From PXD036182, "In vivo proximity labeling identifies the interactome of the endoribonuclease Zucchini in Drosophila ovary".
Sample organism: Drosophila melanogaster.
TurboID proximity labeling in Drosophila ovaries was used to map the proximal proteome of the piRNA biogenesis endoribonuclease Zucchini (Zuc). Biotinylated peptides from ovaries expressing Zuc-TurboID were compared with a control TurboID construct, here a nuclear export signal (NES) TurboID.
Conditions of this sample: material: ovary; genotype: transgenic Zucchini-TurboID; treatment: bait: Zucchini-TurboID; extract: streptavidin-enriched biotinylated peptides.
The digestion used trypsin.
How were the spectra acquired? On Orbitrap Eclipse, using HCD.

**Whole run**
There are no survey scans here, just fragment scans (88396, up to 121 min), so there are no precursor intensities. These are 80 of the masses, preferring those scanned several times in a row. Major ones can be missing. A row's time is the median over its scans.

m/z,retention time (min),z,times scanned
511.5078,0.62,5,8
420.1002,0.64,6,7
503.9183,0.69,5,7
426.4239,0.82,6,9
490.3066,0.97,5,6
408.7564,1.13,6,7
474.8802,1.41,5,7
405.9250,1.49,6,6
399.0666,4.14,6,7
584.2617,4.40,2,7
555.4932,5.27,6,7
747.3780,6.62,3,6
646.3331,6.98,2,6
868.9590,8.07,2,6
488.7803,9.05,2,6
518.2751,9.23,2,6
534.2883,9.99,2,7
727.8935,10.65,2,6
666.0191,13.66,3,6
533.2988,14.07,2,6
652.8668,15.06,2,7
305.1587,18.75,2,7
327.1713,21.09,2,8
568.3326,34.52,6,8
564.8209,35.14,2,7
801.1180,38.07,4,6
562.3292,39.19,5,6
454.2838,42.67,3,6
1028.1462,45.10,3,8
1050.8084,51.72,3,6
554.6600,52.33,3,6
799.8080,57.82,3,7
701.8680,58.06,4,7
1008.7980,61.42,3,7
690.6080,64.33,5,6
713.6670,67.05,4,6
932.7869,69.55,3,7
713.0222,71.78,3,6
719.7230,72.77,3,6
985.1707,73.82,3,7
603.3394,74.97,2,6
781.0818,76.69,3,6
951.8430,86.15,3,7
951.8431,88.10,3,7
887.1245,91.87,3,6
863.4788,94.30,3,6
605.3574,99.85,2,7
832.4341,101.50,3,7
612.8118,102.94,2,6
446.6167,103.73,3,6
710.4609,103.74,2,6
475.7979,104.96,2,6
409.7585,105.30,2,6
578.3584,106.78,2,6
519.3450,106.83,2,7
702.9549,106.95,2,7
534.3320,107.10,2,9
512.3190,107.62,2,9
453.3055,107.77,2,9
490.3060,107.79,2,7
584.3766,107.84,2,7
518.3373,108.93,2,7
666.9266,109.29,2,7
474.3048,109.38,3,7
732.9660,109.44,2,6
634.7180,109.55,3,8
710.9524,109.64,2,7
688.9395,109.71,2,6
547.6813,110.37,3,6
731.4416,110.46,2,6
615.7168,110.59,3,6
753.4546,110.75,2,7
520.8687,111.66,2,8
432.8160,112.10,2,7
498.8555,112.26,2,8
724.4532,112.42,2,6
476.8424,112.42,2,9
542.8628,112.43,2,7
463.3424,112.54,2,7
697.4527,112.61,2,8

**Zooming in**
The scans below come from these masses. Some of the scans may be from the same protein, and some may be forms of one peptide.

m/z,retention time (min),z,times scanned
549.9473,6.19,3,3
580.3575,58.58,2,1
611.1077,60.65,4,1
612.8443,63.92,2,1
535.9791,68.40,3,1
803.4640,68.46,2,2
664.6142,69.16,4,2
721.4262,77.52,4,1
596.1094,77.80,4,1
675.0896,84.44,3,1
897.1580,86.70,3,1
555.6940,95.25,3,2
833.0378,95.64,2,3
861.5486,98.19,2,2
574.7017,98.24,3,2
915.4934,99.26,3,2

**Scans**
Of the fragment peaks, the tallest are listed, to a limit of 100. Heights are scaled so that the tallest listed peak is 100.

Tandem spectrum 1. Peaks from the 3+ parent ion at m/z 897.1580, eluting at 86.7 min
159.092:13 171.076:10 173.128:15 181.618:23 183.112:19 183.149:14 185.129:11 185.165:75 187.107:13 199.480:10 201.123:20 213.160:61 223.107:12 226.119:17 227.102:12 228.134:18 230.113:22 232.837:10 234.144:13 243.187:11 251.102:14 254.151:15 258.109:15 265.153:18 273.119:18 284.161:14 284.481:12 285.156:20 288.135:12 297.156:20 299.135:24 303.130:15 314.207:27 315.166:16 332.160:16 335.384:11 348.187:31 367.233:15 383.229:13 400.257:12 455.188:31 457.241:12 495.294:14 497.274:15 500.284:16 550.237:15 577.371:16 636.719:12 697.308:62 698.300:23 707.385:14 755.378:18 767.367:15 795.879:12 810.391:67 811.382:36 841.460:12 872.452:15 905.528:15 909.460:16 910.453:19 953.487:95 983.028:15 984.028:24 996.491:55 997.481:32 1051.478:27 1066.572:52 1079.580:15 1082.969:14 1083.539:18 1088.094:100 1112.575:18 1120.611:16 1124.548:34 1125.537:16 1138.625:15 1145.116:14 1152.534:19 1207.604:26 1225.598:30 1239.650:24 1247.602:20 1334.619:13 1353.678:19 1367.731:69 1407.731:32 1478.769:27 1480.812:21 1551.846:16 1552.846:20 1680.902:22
Suggested sequence: LVTSNPLGNLEALSTLIGFC[Carbamidomethyl]KISNK, 98%
From: Nucleolar complex protein 1 (Noc1, Q9VTE6)
Matched peaks: 185.165 (a2), 213.160 (b2), 285.156 (internal LGN), 297.156 (internal ISN-18), 299.135 (internal SNP), 303.130 (internal TSN), 314.207 (b3), 315.166 (internal ISN), 348.187 (y3), 383.229 (b4-18), 495.294 (internal PLGNL), 497.274 (b5-18), 953.487 (y8), 983.028 (y18(2+)), 1066.572 (y9), 1079.580 (y20-17(2+)), 1088.094 (y20(2+)), 1145.116 (y21(2+)), 1367.731 (y12), 1480.812 (y13), 1551.846 (y14), 1552.846 (y14 13C), 1680.902 (y15)

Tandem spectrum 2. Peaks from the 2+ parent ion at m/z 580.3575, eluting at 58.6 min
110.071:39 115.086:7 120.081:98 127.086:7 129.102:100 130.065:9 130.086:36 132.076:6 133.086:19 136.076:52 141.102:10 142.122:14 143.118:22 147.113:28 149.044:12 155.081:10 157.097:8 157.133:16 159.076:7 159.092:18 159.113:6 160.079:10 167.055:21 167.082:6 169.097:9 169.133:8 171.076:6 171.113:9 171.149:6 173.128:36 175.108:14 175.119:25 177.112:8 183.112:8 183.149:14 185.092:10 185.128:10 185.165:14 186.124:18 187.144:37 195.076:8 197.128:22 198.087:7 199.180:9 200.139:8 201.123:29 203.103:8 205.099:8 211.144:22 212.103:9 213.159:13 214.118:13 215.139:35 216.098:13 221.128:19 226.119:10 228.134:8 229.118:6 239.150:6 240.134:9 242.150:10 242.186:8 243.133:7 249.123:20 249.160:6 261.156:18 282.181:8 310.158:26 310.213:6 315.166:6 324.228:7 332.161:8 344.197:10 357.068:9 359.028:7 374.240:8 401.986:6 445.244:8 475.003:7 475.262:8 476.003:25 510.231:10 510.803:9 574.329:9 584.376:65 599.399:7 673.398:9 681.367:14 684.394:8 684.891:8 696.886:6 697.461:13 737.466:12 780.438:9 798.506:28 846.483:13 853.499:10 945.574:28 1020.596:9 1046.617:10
Suggested sequence: ITFTLPLINK, 99%
From: Probable 6-phosphogluconolactonase (Pgls, Q9VZ64)
Matched peaks: 120.081 (imm F), 129.102 (y1-18), 130.086 (y1-17), 147.113 (y1), 187.144 (a2), 197.128 (b2-18), 215.139 (b2), 261.156 (y2), 324.228 (internal LPL), 344.197 (b3-18), 374.240 (y3), 445.244 (b4-18), 584.376 (y5), 673.398 (b6), 697.461 (y6), 798.506 (y7), 945.574 (y8), 1046.617 (y9)

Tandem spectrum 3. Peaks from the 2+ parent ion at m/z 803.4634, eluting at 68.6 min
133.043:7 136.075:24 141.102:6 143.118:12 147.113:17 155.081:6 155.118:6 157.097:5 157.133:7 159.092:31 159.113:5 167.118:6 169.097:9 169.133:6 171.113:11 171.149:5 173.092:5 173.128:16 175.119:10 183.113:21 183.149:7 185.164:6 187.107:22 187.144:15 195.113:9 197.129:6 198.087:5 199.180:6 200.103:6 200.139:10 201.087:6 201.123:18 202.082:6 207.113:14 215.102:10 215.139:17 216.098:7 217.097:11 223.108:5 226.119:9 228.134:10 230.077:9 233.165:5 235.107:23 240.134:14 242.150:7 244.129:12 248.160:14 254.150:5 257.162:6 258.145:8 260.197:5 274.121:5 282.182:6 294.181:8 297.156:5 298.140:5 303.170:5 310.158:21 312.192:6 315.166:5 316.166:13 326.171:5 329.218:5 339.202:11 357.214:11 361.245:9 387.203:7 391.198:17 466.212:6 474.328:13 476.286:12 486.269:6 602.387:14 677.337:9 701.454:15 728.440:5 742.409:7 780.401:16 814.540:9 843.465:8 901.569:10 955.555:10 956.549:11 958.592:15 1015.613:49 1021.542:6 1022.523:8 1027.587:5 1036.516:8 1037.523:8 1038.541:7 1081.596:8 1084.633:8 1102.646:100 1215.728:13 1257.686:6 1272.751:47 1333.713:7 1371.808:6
Suggested sequence: FSVGLSGGSLVQLLTK, 99%
From: Probable 6-phosphogluconolactonase (Pgls, Q9VZ64)
Matched peaks: 147.113 (y1), 202.082 (internal SGG), 207.113 (a2), 217.097 (b2-18), 226.119 (internal SVG-18), 235.107 (b2), 240.134 (internal GLS-18), 244.129 (internal SVG), 248.160 (y2), 258.145 (internal GLS), 315.166 (internal GLSG), 316.166 (b3-18), 357.214 (internal SVGL), 361.245 (y3), 391.198 (b4), 474.328 (y4), 486.269 (b5-18), 602.387 (y5), 701.454 (y6), 814.540 (y7), 901.569 (y8), 958.592 (y9), 1015.613 (y10), 1084.633 (y11-18), 1102.646 (y11), 1215.728 (y12), 1272.751 (y13), 1371.808 (y14)

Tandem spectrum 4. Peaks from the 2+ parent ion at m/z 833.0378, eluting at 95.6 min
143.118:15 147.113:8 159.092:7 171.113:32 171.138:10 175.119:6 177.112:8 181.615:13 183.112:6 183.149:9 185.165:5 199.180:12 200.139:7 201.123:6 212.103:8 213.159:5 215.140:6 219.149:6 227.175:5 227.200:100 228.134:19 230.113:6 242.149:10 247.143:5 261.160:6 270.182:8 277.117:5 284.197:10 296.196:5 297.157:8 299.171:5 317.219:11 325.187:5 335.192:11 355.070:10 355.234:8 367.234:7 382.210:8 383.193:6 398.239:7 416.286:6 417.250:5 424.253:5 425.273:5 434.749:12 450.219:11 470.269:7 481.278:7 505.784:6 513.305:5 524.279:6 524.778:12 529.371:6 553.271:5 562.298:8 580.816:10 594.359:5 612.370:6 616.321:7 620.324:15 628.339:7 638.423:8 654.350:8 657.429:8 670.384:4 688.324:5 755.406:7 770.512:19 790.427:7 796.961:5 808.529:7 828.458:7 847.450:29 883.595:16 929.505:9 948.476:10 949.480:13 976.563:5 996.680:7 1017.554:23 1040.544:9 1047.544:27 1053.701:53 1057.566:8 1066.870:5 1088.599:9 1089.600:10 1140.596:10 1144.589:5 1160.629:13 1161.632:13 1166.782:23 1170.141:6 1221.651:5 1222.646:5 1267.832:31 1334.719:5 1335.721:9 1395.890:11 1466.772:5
Suggested sequence: VAVQTLGLLLQLVAVK, 99%
From: Nucleolar complex protein 1 (Noc1, Q9VTE6)
Matched peaks: 143.118 (a2), 147.113 (y1), 171.113 (b2), 270.182 (b3), 284.197 (internal LGL), 299.171 (internal AVQ), 317.219 (y3), 355.234 (internal LLQ), 398.239 (b4), 416.286 (y4), 481.278 (b5-18), 529.371 (y5), 594.359 (b6-18), 612.370 (b6), 657.429 (y6), 770.512 (y7), 883.595 (y8), 996.680 (y9), 1053.701 (y10), 1166.782 (y11), 1267.832 (y12), 1395.890 (y13)

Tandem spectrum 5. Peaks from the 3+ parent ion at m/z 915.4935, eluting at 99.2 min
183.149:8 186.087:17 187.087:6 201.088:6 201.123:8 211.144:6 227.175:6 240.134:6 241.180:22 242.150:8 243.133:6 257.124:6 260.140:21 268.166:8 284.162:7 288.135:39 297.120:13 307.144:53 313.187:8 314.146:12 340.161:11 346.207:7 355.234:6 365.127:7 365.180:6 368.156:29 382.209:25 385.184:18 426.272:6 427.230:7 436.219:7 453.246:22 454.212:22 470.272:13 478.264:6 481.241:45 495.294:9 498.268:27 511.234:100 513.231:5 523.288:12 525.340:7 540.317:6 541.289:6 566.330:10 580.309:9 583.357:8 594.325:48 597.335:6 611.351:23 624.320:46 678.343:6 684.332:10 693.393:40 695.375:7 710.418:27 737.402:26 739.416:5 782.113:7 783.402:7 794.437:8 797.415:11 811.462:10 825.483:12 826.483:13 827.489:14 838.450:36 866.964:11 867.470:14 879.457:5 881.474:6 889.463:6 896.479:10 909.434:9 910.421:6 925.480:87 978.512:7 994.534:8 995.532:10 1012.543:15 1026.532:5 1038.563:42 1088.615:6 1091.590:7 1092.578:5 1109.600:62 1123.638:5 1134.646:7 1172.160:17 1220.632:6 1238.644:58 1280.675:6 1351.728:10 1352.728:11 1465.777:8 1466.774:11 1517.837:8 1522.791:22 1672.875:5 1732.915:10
Suggested sequence: ANAGALLVTSNPLGNLEALSTLIGFC[Carbamidomethyl]K, 98%
From: Nucleolar complex protein 1 (Noc1, Q9VTE6)
Matched peaks: 183.149 (internal PL-28), 186.087 (b2), 201.088 (internal EA), 201.123 (internal VT), 211.144 (internal PL), 227.175 (internal LL), 242.150 (internal GAL), 243.133 (internal LE), 257.124 (b3), 268.166 (internal PLG), 297.120 (b4-17), 307.144 (y2), 313.187 (internal AGAL), 314.146 (b4), 355.234 (internal GALL), 365.127 (internal GFC[Carbamidomethyl]), 368.156 (b5-17), 382.209 (internal NPLG), 385.184 (b5), 454.212 (y3), 470.272 (a6), 481.241 (b6-17), 495.294 (internal PLGNL), 498.268 (b6), 511.234 (y4), 583.357 (a7), 594.325 (b7-17), 611.351 (b7), 624.320 (y5), 693.393 (b8-17), 710.418 (b8), 737.402 (y6), 794.437 (b9-17), 811.462 (b9), 838.450 (y7), 866.964 (y16(2+)), 867.470 (y16(2+) 13C), 881.474 (b10-17), 925.480 (y8), 994.534 (b11-18), 1012.543 (b11), 1038.563 (y9), 1091.590 (b12-18), 1092.578 (b12-17), 1109.600 (b12), 1220.632 (y11-18), 1238.644 (y11), 1351.728 (y12), 1352.728 (y12 13C), 1465.777 (y13), 1466.774 (y13 13C), 1522.791 (y14), 1732.915 (y16)

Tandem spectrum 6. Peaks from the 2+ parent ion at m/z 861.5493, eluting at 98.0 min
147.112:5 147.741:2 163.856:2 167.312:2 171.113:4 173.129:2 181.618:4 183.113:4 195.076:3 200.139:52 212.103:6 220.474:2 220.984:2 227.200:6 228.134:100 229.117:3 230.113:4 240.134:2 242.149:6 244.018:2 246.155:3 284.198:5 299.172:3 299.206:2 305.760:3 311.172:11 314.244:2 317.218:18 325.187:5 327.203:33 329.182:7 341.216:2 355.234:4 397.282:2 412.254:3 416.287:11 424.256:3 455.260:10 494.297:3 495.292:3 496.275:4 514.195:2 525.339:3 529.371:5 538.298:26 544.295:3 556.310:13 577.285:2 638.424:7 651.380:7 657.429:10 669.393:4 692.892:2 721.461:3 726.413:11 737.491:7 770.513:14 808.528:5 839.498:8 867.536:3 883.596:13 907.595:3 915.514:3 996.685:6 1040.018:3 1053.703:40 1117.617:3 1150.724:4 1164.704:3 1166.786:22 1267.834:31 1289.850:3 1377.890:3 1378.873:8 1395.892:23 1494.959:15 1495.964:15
Compared with scan 4, this peptide measures about 57.02 Da heavier. Recurring here: scan 4's y6, y7, y8, y9, y10, y11, y12 and y13. Moved by the same mass: that scan's b2 to 228.134, b3 to 327.203, b4 to 455.260, b6 to 669.393.
Suggested sequence: [Carbamidomethyl]-VAVQTLGLLLQLVAVK, 70%
From: Nucleolar complex protein 1 (Noc1, Q9VTE6), if the peptide is right
Matched peaks: 147.112 (y1), 171.113 (internal AV), 200.139 (a2), 212.103 (internal QT-18), 228.134 (b2), 230.113 (internal QT), 242.149 (internal LQ), 284.198 (internal LGL), 299.172 (internal AVQ), 299.206 (a3), 311.172 (internal VQT-18), 317.218 (y3), 327.203 (b3), 329.182 (internal VQT), 341.216 (internal QLV), 355.234 (internal LLQ), 397.282 (internal LGLL), 412.254 (internal QLVA), 416.287 (y4), 455.260 (b4), 529.371 (y5), 538.298 (b5-18), 556.310 (b5), 651.380 (b6-18), 657.429 (y6), 669.393 (b6), 726.413 (b7), 770.513 (y7), 839.498 (b8), 883.596 (y8), 996.685 (y9), 1053.703 (y10), 1166.786 (y11), 1267.834 (y12), 1377.890 (y13-18), 1378.873 (y13-17), 1395.892 (y13), 1494.959 (y14), 1495.964 (y14 13C)

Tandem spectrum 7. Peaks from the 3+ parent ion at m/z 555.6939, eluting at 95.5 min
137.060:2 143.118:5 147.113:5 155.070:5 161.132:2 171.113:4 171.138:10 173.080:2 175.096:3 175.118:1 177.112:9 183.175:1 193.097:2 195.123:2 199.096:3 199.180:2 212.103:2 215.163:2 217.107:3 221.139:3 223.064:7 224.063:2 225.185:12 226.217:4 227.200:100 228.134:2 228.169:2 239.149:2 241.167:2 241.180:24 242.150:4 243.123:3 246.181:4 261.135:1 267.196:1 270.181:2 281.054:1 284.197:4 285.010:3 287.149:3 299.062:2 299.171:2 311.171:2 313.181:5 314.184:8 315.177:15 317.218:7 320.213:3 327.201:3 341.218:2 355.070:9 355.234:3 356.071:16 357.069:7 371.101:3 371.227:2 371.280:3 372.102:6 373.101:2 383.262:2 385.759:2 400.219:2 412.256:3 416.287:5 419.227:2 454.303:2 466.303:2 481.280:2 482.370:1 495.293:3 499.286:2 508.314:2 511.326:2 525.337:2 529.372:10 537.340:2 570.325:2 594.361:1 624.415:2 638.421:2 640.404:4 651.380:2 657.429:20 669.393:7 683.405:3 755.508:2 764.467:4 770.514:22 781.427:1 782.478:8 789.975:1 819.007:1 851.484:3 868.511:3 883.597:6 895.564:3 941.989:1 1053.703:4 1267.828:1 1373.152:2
Same neutral mass as scan 4, at another charge and at about the same time. Shared peaks include that scan's y3, y4, y5, y6, y7, y8, y10 and y12.
Suggested sequence: VAVQTLGLLLQLVAVK, 99%
From: Nucleolar complex protein 1 (Noc1, Q9VTE6)
Matched peaks: 143.118 (a2), 147.113 (y1), 171.113 (b2), 228.169 (y2-18), 246.181 (y2), 270.181 (b3), 284.197 (internal LGL), 299.171 (internal AVQ), 317.218 (y3), 341.218 (internal QLV), 355.234 (internal LLQ), 383.262 (internal LVAV), 385.759 (y7(2+)), 400.219 (internal AVQT), 412.256 (internal QLVA), 416.287 (y4), 454.303 (internal LQLV), 481.280 (b5-18), 499.286 (b5), 529.372 (y5), 594.361 (b6-18), 640.404 (y6-17), 651.380 (b7-18), 657.429 (y6), 669.393 (b7), 764.467 (b8-18), 770.514 (y7), 782.478 (b8), 883.597 (y8), 895.564 (b9), 1053.703 (y10), 1267.828 (y12)

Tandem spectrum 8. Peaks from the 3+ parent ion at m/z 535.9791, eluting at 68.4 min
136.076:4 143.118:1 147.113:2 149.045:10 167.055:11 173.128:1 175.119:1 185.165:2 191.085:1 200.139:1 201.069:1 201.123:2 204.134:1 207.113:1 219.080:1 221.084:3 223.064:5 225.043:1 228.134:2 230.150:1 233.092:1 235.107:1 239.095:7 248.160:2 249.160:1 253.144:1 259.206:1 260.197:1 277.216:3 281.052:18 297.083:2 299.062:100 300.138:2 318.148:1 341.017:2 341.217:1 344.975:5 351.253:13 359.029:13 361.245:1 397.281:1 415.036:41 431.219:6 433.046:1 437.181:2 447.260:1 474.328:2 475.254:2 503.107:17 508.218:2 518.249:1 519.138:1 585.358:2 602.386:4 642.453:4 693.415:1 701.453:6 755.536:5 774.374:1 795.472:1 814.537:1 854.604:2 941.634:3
Same neutral mass as scan 3, in a different charge state and at about the same time. Recurring here: scan 3's b2, y1, y2, y3, y4, y5, y6 and y7.
Suggested sequence: FSVGLSGGSLVQLLTK, 90%
From: Probable 6-phosphogluconolactonase (Pgls, Q9VZ64)
Matched peaks: 147.113 (y1), 207.113 (a2), 230.150 (y2-18), 235.107 (b2), 248.160 (y2), 361.245 (y3), 474.328 (y4), 585.358 (y5-17), 602.386 (y5), 701.453 (y6), 774.374 (b9-18), 814.537 (y7)

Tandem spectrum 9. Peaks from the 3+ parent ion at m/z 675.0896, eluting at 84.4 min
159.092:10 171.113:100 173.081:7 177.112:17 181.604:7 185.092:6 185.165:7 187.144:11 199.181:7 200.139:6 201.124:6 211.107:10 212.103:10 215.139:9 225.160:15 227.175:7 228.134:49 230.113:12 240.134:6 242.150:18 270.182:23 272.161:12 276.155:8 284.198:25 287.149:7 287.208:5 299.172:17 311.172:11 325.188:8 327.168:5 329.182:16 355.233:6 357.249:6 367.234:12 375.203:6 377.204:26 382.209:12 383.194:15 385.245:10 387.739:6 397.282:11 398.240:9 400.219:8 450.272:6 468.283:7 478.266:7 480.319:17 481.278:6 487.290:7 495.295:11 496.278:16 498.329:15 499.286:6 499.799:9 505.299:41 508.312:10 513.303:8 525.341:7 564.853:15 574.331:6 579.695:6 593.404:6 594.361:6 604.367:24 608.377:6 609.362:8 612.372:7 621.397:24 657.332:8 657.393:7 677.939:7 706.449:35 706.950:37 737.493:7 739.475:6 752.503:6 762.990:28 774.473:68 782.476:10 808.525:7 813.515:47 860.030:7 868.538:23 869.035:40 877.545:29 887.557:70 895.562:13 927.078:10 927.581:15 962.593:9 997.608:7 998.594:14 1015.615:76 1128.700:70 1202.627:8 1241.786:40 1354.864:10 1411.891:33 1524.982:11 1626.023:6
Compared with scan 4, the neutral mass is about 358.19 Da heavier. The peaks in common include scan 4's b2, b3, b4 and b6. Shifted by that mass: that scan's y1 to 505.299 (y4 here), y4 to 774.473 (y7 here), y5 to 887.557 (y8 here), y6 to 1015.615 (y9 here), y7 to 1128.700 (y10 here).
Suggested sequence: VAVQTLGLLLQLVAVKTEK, 99%
From: Nucleolar complex protein 1 (Noc1, Q9VTE6)
Matched peaks: 171.113 (b2), 187.144 (internal TL-28), 199.181 (internal LL-28), 200.139 (internal VQ-28), 212.103 (internal QT-18), 215.139 (internal TL), 227.175 (internal LL), 228.134 (internal VQ), 230.113 (internal QT), 242.150 (internal LQ), 270.182 (b3), 272.161 (internal TLG), 276.155 (y2), 284.198 (internal LGL), 299.172 (internal AVQ), 311.172 (internal VQT-18), 329.182 (internal VQT), 355.233 (internal LLQ), 377.204 (y3), 385.245 (internal TLGL), 387.739 (y7(2+)), 397.282 (internal LGLL), 398.240 (b4), 400.219 (internal AVQT), 481.278 (b5-18), 487.290 (y4-18), 499.286 (b5), 499.799 (y9-17(2+)), 505.299 (y4), 508.312 (y9(2+)), 564.853 (y10(2+)), 594.361 (b6-18), 604.367 (y5), 612.372 (b6), 621.397 (y11(2+)), 657.393 (y6-18), 677.939 (y12(2+)), 706.449 (y13(2+)), 706.950 (y13(2+) 13C), 762.990 (y14(2+)), 774.473 (y7), 782.476 (b8), 813.515 (y15(2+)), 868.538 (y16-18(2+)), 869.035 (y16-17(2+)), 877.545 (y16(2+)), 887.557 (y8), 895.562 (b9), 927.078 (y17(2+)), 927.581 (y17(2+) 13C), 962.593 (y18(2+)), 997.608 (y9-18), 998.594 (y9-17), 1015.615 (y9), 1128.700 (y10), 1241.786 (y11), 1354.864 (y12), 1411.891 (y13), 1524.982 (y14), 1626.023 (y15)

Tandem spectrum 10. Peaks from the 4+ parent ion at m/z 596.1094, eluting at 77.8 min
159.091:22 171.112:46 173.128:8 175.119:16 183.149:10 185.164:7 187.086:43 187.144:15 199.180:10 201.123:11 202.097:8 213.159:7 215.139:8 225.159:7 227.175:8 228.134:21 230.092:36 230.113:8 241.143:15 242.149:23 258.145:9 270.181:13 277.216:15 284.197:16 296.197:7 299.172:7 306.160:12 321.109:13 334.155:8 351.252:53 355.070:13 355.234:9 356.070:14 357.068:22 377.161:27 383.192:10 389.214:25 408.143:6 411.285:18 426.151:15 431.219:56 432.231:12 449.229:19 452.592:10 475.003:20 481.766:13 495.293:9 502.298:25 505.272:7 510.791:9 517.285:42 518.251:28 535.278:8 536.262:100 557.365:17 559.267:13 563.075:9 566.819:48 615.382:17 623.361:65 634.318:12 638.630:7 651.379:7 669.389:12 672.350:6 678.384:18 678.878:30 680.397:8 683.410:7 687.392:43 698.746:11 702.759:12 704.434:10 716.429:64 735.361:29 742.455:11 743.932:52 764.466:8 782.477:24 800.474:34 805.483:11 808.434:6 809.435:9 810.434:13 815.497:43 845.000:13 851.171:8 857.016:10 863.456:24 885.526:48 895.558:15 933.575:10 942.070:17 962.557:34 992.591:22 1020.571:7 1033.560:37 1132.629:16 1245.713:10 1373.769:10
Compared with scan 9, the neutral mass is about 358.16 Da heavier. Shared peaks include that scan's b2, b3, b8 and b9. Shifted by that mass, divided by the ion's charge: that scan's y2 to 634.318 (y5 here), y3 to 735.361 (y6 here), y4 to 863.456 (y7 here), y7 to 1132.629 (y10 here), y7(2+) to 566.819 (y10(2+) here).
Suggested sequence: VAVQTLGLLLQLVAVKTEKSDR, 99%
From: Nucleolar complex protein 1 (Noc1, Q9VTE6)
Matched peaks: 171.112 (b2), 175.119 (y1), 270.181 (b3), 284.197 (internal LGL), 299.172 (internal AVQ), 355.234 (internal LLQ), 432.231 (y7(2+)), 481.766 (y8(2+)), 505.272 (y4), 517.285 (y9(2+)), 566.819 (y10(2+)), 623.361 (y11(2+)), 634.318 (y5), 651.379 (b7-18), 669.389 (b7), 678.384 (y12-18(2+)), 678.878 (y12-17(2+)), 687.392 (y12(2+)), 735.361 (y6), 743.932 (y13(2+)), 764.466 (b8-18), 782.477 (b8), 800.474 (y14(2+)), 857.016 (y15(2+)), 863.456 (y7), 885.526 (y16(2+)), 895.558 (b9), 942.070 (y17(2+)), 992.591 (y18(2+)), 1033.560 (y9), 1132.629 (y10), 1245.713 (y11), 1373.769 (y12)

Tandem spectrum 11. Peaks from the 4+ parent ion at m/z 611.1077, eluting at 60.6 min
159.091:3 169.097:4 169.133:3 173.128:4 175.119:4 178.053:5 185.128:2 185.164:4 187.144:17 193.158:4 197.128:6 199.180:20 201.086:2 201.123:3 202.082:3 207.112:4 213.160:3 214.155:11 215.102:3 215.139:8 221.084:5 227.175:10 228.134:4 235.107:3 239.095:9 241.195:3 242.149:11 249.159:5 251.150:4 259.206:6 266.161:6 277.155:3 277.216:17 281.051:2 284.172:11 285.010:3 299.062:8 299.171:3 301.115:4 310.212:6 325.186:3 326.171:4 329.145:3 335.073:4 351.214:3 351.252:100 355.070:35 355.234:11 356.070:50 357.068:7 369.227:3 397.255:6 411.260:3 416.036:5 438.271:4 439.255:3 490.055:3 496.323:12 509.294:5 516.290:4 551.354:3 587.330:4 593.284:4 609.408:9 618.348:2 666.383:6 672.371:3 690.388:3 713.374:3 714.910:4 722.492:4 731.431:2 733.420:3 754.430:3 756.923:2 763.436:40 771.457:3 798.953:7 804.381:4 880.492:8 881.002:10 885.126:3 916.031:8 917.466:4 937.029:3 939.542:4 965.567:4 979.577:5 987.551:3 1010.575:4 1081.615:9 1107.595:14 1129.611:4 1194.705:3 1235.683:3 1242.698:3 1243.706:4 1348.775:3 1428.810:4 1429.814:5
Suggested sequence: LLQLTLYAPPHIAAGC[Carbamidomethyl]LIVIHK, 99%
From: Nucleolar complex protein 1 (Noc1, Q9VTE6)
Matched peaks: 199.180 (a2), 227.175 (b2), 266.161 (y2-18), 284.172 (y2), 355.234 (b3), 397.255 (y3), 496.323 (y4), 509.294 (y14(3+)), 516.290 (internal PPHIA), 551.354 (b5-18), 587.330 (y16(3+)), 609.408 (y5), 666.383 (y12(2+)), 714.910 (y13(2+)), 722.492 (y6), 763.436 (y14(2+)), 798.953 (y15(2+)), 880.492 (y16(2+)), 881.002 (y16(2+) 13C), 937.029 (y17(2+)), 939.542 (y8), 987.551 (y18(2+)), 1010.575 (y9), 1081.615 (y10), 1194.705 (y11), 1428.810 (y13), 1429.814 (y13 13C)

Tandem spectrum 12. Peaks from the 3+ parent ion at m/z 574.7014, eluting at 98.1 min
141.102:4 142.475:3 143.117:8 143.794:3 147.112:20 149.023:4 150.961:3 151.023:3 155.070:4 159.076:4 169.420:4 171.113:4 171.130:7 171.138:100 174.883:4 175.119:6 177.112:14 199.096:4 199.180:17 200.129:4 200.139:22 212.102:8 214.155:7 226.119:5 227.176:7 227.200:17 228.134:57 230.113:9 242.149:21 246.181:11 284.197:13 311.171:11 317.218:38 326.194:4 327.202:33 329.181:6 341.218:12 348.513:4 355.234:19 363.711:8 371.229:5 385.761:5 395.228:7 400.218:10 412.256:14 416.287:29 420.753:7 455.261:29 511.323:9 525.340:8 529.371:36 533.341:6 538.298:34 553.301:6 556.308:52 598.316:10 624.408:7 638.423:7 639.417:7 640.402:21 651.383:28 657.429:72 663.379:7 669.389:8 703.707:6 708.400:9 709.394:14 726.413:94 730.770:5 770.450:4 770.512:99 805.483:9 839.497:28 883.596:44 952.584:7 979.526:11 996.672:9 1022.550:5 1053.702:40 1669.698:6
Compared with scan 4, the neutral mass is about 57.02 Da heavier. Shared peaks include that scan's y3, y4, y5, y6, y7, y8, y9 and y10. Shifted by that mass: that scan's b2 to 228.134, b3 to 327.202, b4 to 455.261, b6 to 669.389.
Suggested sequence: [Carbamidomethyl]-VAVQTLGLLLQLVAVK, 65%
From: Nucleolar complex protein 1 (Noc1, Q9VTE6), if the peptide is right
Matched peaks: 143.117 (internal AV-28), 147.112 (y1), 171.113 (internal AV), 199.180 (internal LL-28), 200.139 (a2), 212.102 (internal QT-18), 214.155 (internal LQ-28), 227.176 (internal LL), 228.134 (b2), 230.113 (internal QT), 242.149 (internal LQ), 246.181 (y2), 284.197 (internal LGL), 311.171 (internal VQT-18), 317.218 (y3), 327.202 (b3), 329.181 (internal VQT), 341.218 (internal QLV), 355.234 (internal LLQ), 385.761 (y7(2+)), 400.218 (internal AVQT), 412.256 (internal QLVA), 416.287 (y4), 455.261 (b4), 529.371 (y5), 538.298 (b5-18), 556.308 (b5), 640.402 (y6-17), 651.383 (b6-18), 657.429 (y6), 669.389 (b6), 708.400 (b7-18), 709.394 (b7-17), 726.413 (b7), 770.512 (y7), 839.497 (b8), 883.596 (y8), 952.584 (b9), 996.672 (y9), 1053.702 (y10)

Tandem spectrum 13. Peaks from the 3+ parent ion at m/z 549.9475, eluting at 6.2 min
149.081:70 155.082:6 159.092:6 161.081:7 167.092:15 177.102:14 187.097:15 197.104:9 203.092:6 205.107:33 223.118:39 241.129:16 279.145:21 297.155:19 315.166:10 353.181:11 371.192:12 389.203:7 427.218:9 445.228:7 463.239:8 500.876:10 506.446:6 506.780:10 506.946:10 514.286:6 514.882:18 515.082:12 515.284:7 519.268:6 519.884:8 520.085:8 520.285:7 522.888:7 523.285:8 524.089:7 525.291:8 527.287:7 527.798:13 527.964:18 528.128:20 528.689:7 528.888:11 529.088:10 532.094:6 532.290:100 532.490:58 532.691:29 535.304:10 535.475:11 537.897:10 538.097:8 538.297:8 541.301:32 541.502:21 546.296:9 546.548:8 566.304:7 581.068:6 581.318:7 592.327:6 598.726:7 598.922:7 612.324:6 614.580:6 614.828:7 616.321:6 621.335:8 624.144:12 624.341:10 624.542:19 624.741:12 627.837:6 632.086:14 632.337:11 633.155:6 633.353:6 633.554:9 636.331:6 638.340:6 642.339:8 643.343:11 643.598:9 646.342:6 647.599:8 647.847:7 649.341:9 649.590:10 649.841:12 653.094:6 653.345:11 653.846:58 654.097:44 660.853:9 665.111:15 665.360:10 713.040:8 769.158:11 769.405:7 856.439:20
Suggested sequence: none found

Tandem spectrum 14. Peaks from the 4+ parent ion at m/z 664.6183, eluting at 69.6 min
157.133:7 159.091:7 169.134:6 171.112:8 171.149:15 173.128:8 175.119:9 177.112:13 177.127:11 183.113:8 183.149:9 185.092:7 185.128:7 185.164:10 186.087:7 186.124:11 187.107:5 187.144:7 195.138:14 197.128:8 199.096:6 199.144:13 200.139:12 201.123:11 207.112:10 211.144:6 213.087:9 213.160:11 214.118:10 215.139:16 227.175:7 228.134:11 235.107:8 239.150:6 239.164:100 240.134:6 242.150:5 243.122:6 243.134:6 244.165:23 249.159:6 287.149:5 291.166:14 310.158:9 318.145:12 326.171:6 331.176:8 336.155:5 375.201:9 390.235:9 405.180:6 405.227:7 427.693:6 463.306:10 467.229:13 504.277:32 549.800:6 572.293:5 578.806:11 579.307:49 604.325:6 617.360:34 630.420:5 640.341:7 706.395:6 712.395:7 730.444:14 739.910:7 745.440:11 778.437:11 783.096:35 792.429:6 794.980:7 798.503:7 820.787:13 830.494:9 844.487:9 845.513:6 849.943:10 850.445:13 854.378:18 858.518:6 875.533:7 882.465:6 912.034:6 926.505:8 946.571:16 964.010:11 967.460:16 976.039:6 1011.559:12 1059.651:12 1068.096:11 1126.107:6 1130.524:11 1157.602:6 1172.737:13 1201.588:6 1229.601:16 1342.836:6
Suggested sequence: SDRFYNALYVKLLDLNLINVGSK, 99%
From: Nucleolar complex protein 1 (Noc1, Q9VTE6)
Matched peaks: 187.107 (y4-17(2+)), 291.166 (y3), 390.235 (y4), 427.693 (b7(2+)), 504.277 (y5), 617.360 (y6), 730.444 (y7), 792.429 (b13(2+)), 844.487 (y8), 849.943 (b14(2+)), 850.445 (b14(2+) 13C), 854.378 (b7), 967.460 (b8), 1130.524 (b9), 1229.601 (b10)

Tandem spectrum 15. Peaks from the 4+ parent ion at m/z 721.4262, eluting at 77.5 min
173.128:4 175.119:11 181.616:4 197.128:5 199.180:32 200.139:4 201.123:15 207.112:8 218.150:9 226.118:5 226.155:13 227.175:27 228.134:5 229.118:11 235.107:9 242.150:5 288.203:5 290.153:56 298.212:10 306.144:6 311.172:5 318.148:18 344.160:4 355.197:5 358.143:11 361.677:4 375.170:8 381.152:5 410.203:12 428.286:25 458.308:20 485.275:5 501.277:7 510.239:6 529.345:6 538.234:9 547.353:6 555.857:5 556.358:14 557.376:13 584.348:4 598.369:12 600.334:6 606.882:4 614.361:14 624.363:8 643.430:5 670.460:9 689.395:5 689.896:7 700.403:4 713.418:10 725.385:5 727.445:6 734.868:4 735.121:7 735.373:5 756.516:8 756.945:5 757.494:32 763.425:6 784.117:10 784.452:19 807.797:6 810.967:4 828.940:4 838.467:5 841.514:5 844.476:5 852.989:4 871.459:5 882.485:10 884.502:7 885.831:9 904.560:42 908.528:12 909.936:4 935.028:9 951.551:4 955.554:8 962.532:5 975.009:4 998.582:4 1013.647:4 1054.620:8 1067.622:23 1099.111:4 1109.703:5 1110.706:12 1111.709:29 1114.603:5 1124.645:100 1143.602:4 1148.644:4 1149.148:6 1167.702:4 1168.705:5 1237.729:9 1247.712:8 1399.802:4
Suggested sequence: LLAYAPEKEQLLLTMLVNKLGDPIAK at M+1, 90%
From: Nucleolar complex protein 1 (Noc1, Q9VTE6)
Matched peaks: 199.180 (a2), 200.139 (y2-18), 201.123 (y2-17), 218.150 (y2), 227.175 (b2), 298.212 (b3), 306.144 (internal AYA), 355.197 (internal PEK), 428.286 (y4), 600.334 (y6), 700.403 (y13(2+)), 713.418 (y7), 725.385 (internal PEKEQL), 756.945 (y14(2+)), 784.117 (y21(3+)), 784.452 (y21(3+) 13C), 807.797 (y22(3+)), 841.514 (y8), 885.831 (y24(3+)), 955.554 (y9), 998.582 (y18(2+)), 1054.620 (y10), 1143.602 (b10), 1167.702 (y11), 1168.705 (y11 13C), 1399.802 (y13)

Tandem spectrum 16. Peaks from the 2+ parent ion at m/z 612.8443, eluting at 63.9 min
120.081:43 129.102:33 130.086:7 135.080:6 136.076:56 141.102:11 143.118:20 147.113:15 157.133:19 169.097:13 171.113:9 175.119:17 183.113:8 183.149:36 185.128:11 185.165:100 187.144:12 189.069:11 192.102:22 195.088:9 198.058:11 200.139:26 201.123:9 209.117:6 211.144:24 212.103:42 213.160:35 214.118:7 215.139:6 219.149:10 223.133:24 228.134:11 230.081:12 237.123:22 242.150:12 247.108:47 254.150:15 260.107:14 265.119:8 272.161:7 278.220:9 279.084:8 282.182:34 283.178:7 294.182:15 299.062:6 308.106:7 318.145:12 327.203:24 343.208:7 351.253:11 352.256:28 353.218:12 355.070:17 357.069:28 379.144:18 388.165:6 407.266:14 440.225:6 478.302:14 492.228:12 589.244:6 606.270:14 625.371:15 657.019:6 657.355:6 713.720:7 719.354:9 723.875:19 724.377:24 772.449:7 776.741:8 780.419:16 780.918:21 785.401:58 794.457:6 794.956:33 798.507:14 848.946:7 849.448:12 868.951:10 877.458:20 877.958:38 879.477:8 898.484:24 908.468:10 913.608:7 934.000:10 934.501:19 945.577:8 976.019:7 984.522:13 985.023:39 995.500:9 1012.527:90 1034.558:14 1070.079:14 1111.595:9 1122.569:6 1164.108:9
Suggested sequence: LVNIC[Carbamidomethyl]FALFK, 99%
From: Nucleolar complex protein 1 (Noc1, Q9VTE6)
Matched peaks: 120.081 (imm F), 129.102 (y1-18), 130.086 (y1-17), 147.113 (y1), 185.165 (a2), 213.160 (b2), 294.182 (y2), 327.203 (b3), 379.144 (internal C[Carbamidomethyl]FA), 388.165 (internal NIC[Carbamidomethyl]), 407.266 (y3), 478.302 (y4), 492.228 (internal IC[Carbamidomethyl]FA), 625.371 (y5), 785.401 (y6), 898.484 (y7), 995.500 (y8-17), 1012.527 (y8), 1111.595 (y9)

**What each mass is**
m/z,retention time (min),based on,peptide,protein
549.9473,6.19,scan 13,unassigned,-
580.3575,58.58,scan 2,ITFTLPLINK,Pgls
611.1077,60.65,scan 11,LLQLTLYAPPHIAAGC[Carbamidomethyl]LIVIHK,Noc1
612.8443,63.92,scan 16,LVNIC[Carbamidomethyl]FALFK,Noc1
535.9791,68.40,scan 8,FSVGLSGGSLVQLLTK,Pgls
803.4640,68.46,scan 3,FSVGLSGGSLVQLLTK,Pgls
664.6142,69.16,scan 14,SDRFYNALYVKLLDLNLINVGSK,Noc1
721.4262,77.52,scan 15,LLAYAPEKEQLLLTMLVNKLGDPIAK at M+1,Noc1
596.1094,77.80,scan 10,VAVQTLGLLLQLVAVKTEKSDR,Noc1
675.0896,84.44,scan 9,VAVQTLGLLLQLVAVKTEK,Noc1
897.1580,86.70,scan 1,LVTSNPLGNLEALSTLIGFC[Carbamidomethyl]KISNK,Noc1
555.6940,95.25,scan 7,VAVQTLGLLLQLVAVK,Noc1
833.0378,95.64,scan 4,VAVQTLGLLLQLVAVK,Noc1
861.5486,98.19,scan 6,[Carbamidomethyl]-VAVQTLGLLLQLVAVK (uncertain),"Noc1, if the peptide is right"
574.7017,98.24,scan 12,[Carbamidomethyl]-VAVQTLGLLLQLVAVK (uncertain),"Noc1, if the peptide is right"
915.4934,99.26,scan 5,ANAGALLVTSNPLGNLEALSTLIGFC[Carbamidomethyl]K,Noc1

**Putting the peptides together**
- Scans 1, 4, 5, 7, 9, 10, 11, 14, 15 and 16: 9 peptides of Nucleolar complex protein 1 (Noc1, Q9VTE6). These scans cover residues 303-333, 427-452, 515-524, 581-622 and 651-672 of its 1174 residues. Scans 6 and 12 may belong here too.
- Scans 2, 3 and 8: 2 peptides of Probable 6-phosphogluconolactonase (Pgls, Q9VZ64). These scans cover residues 41-56 and 178-187 of its 243 residues.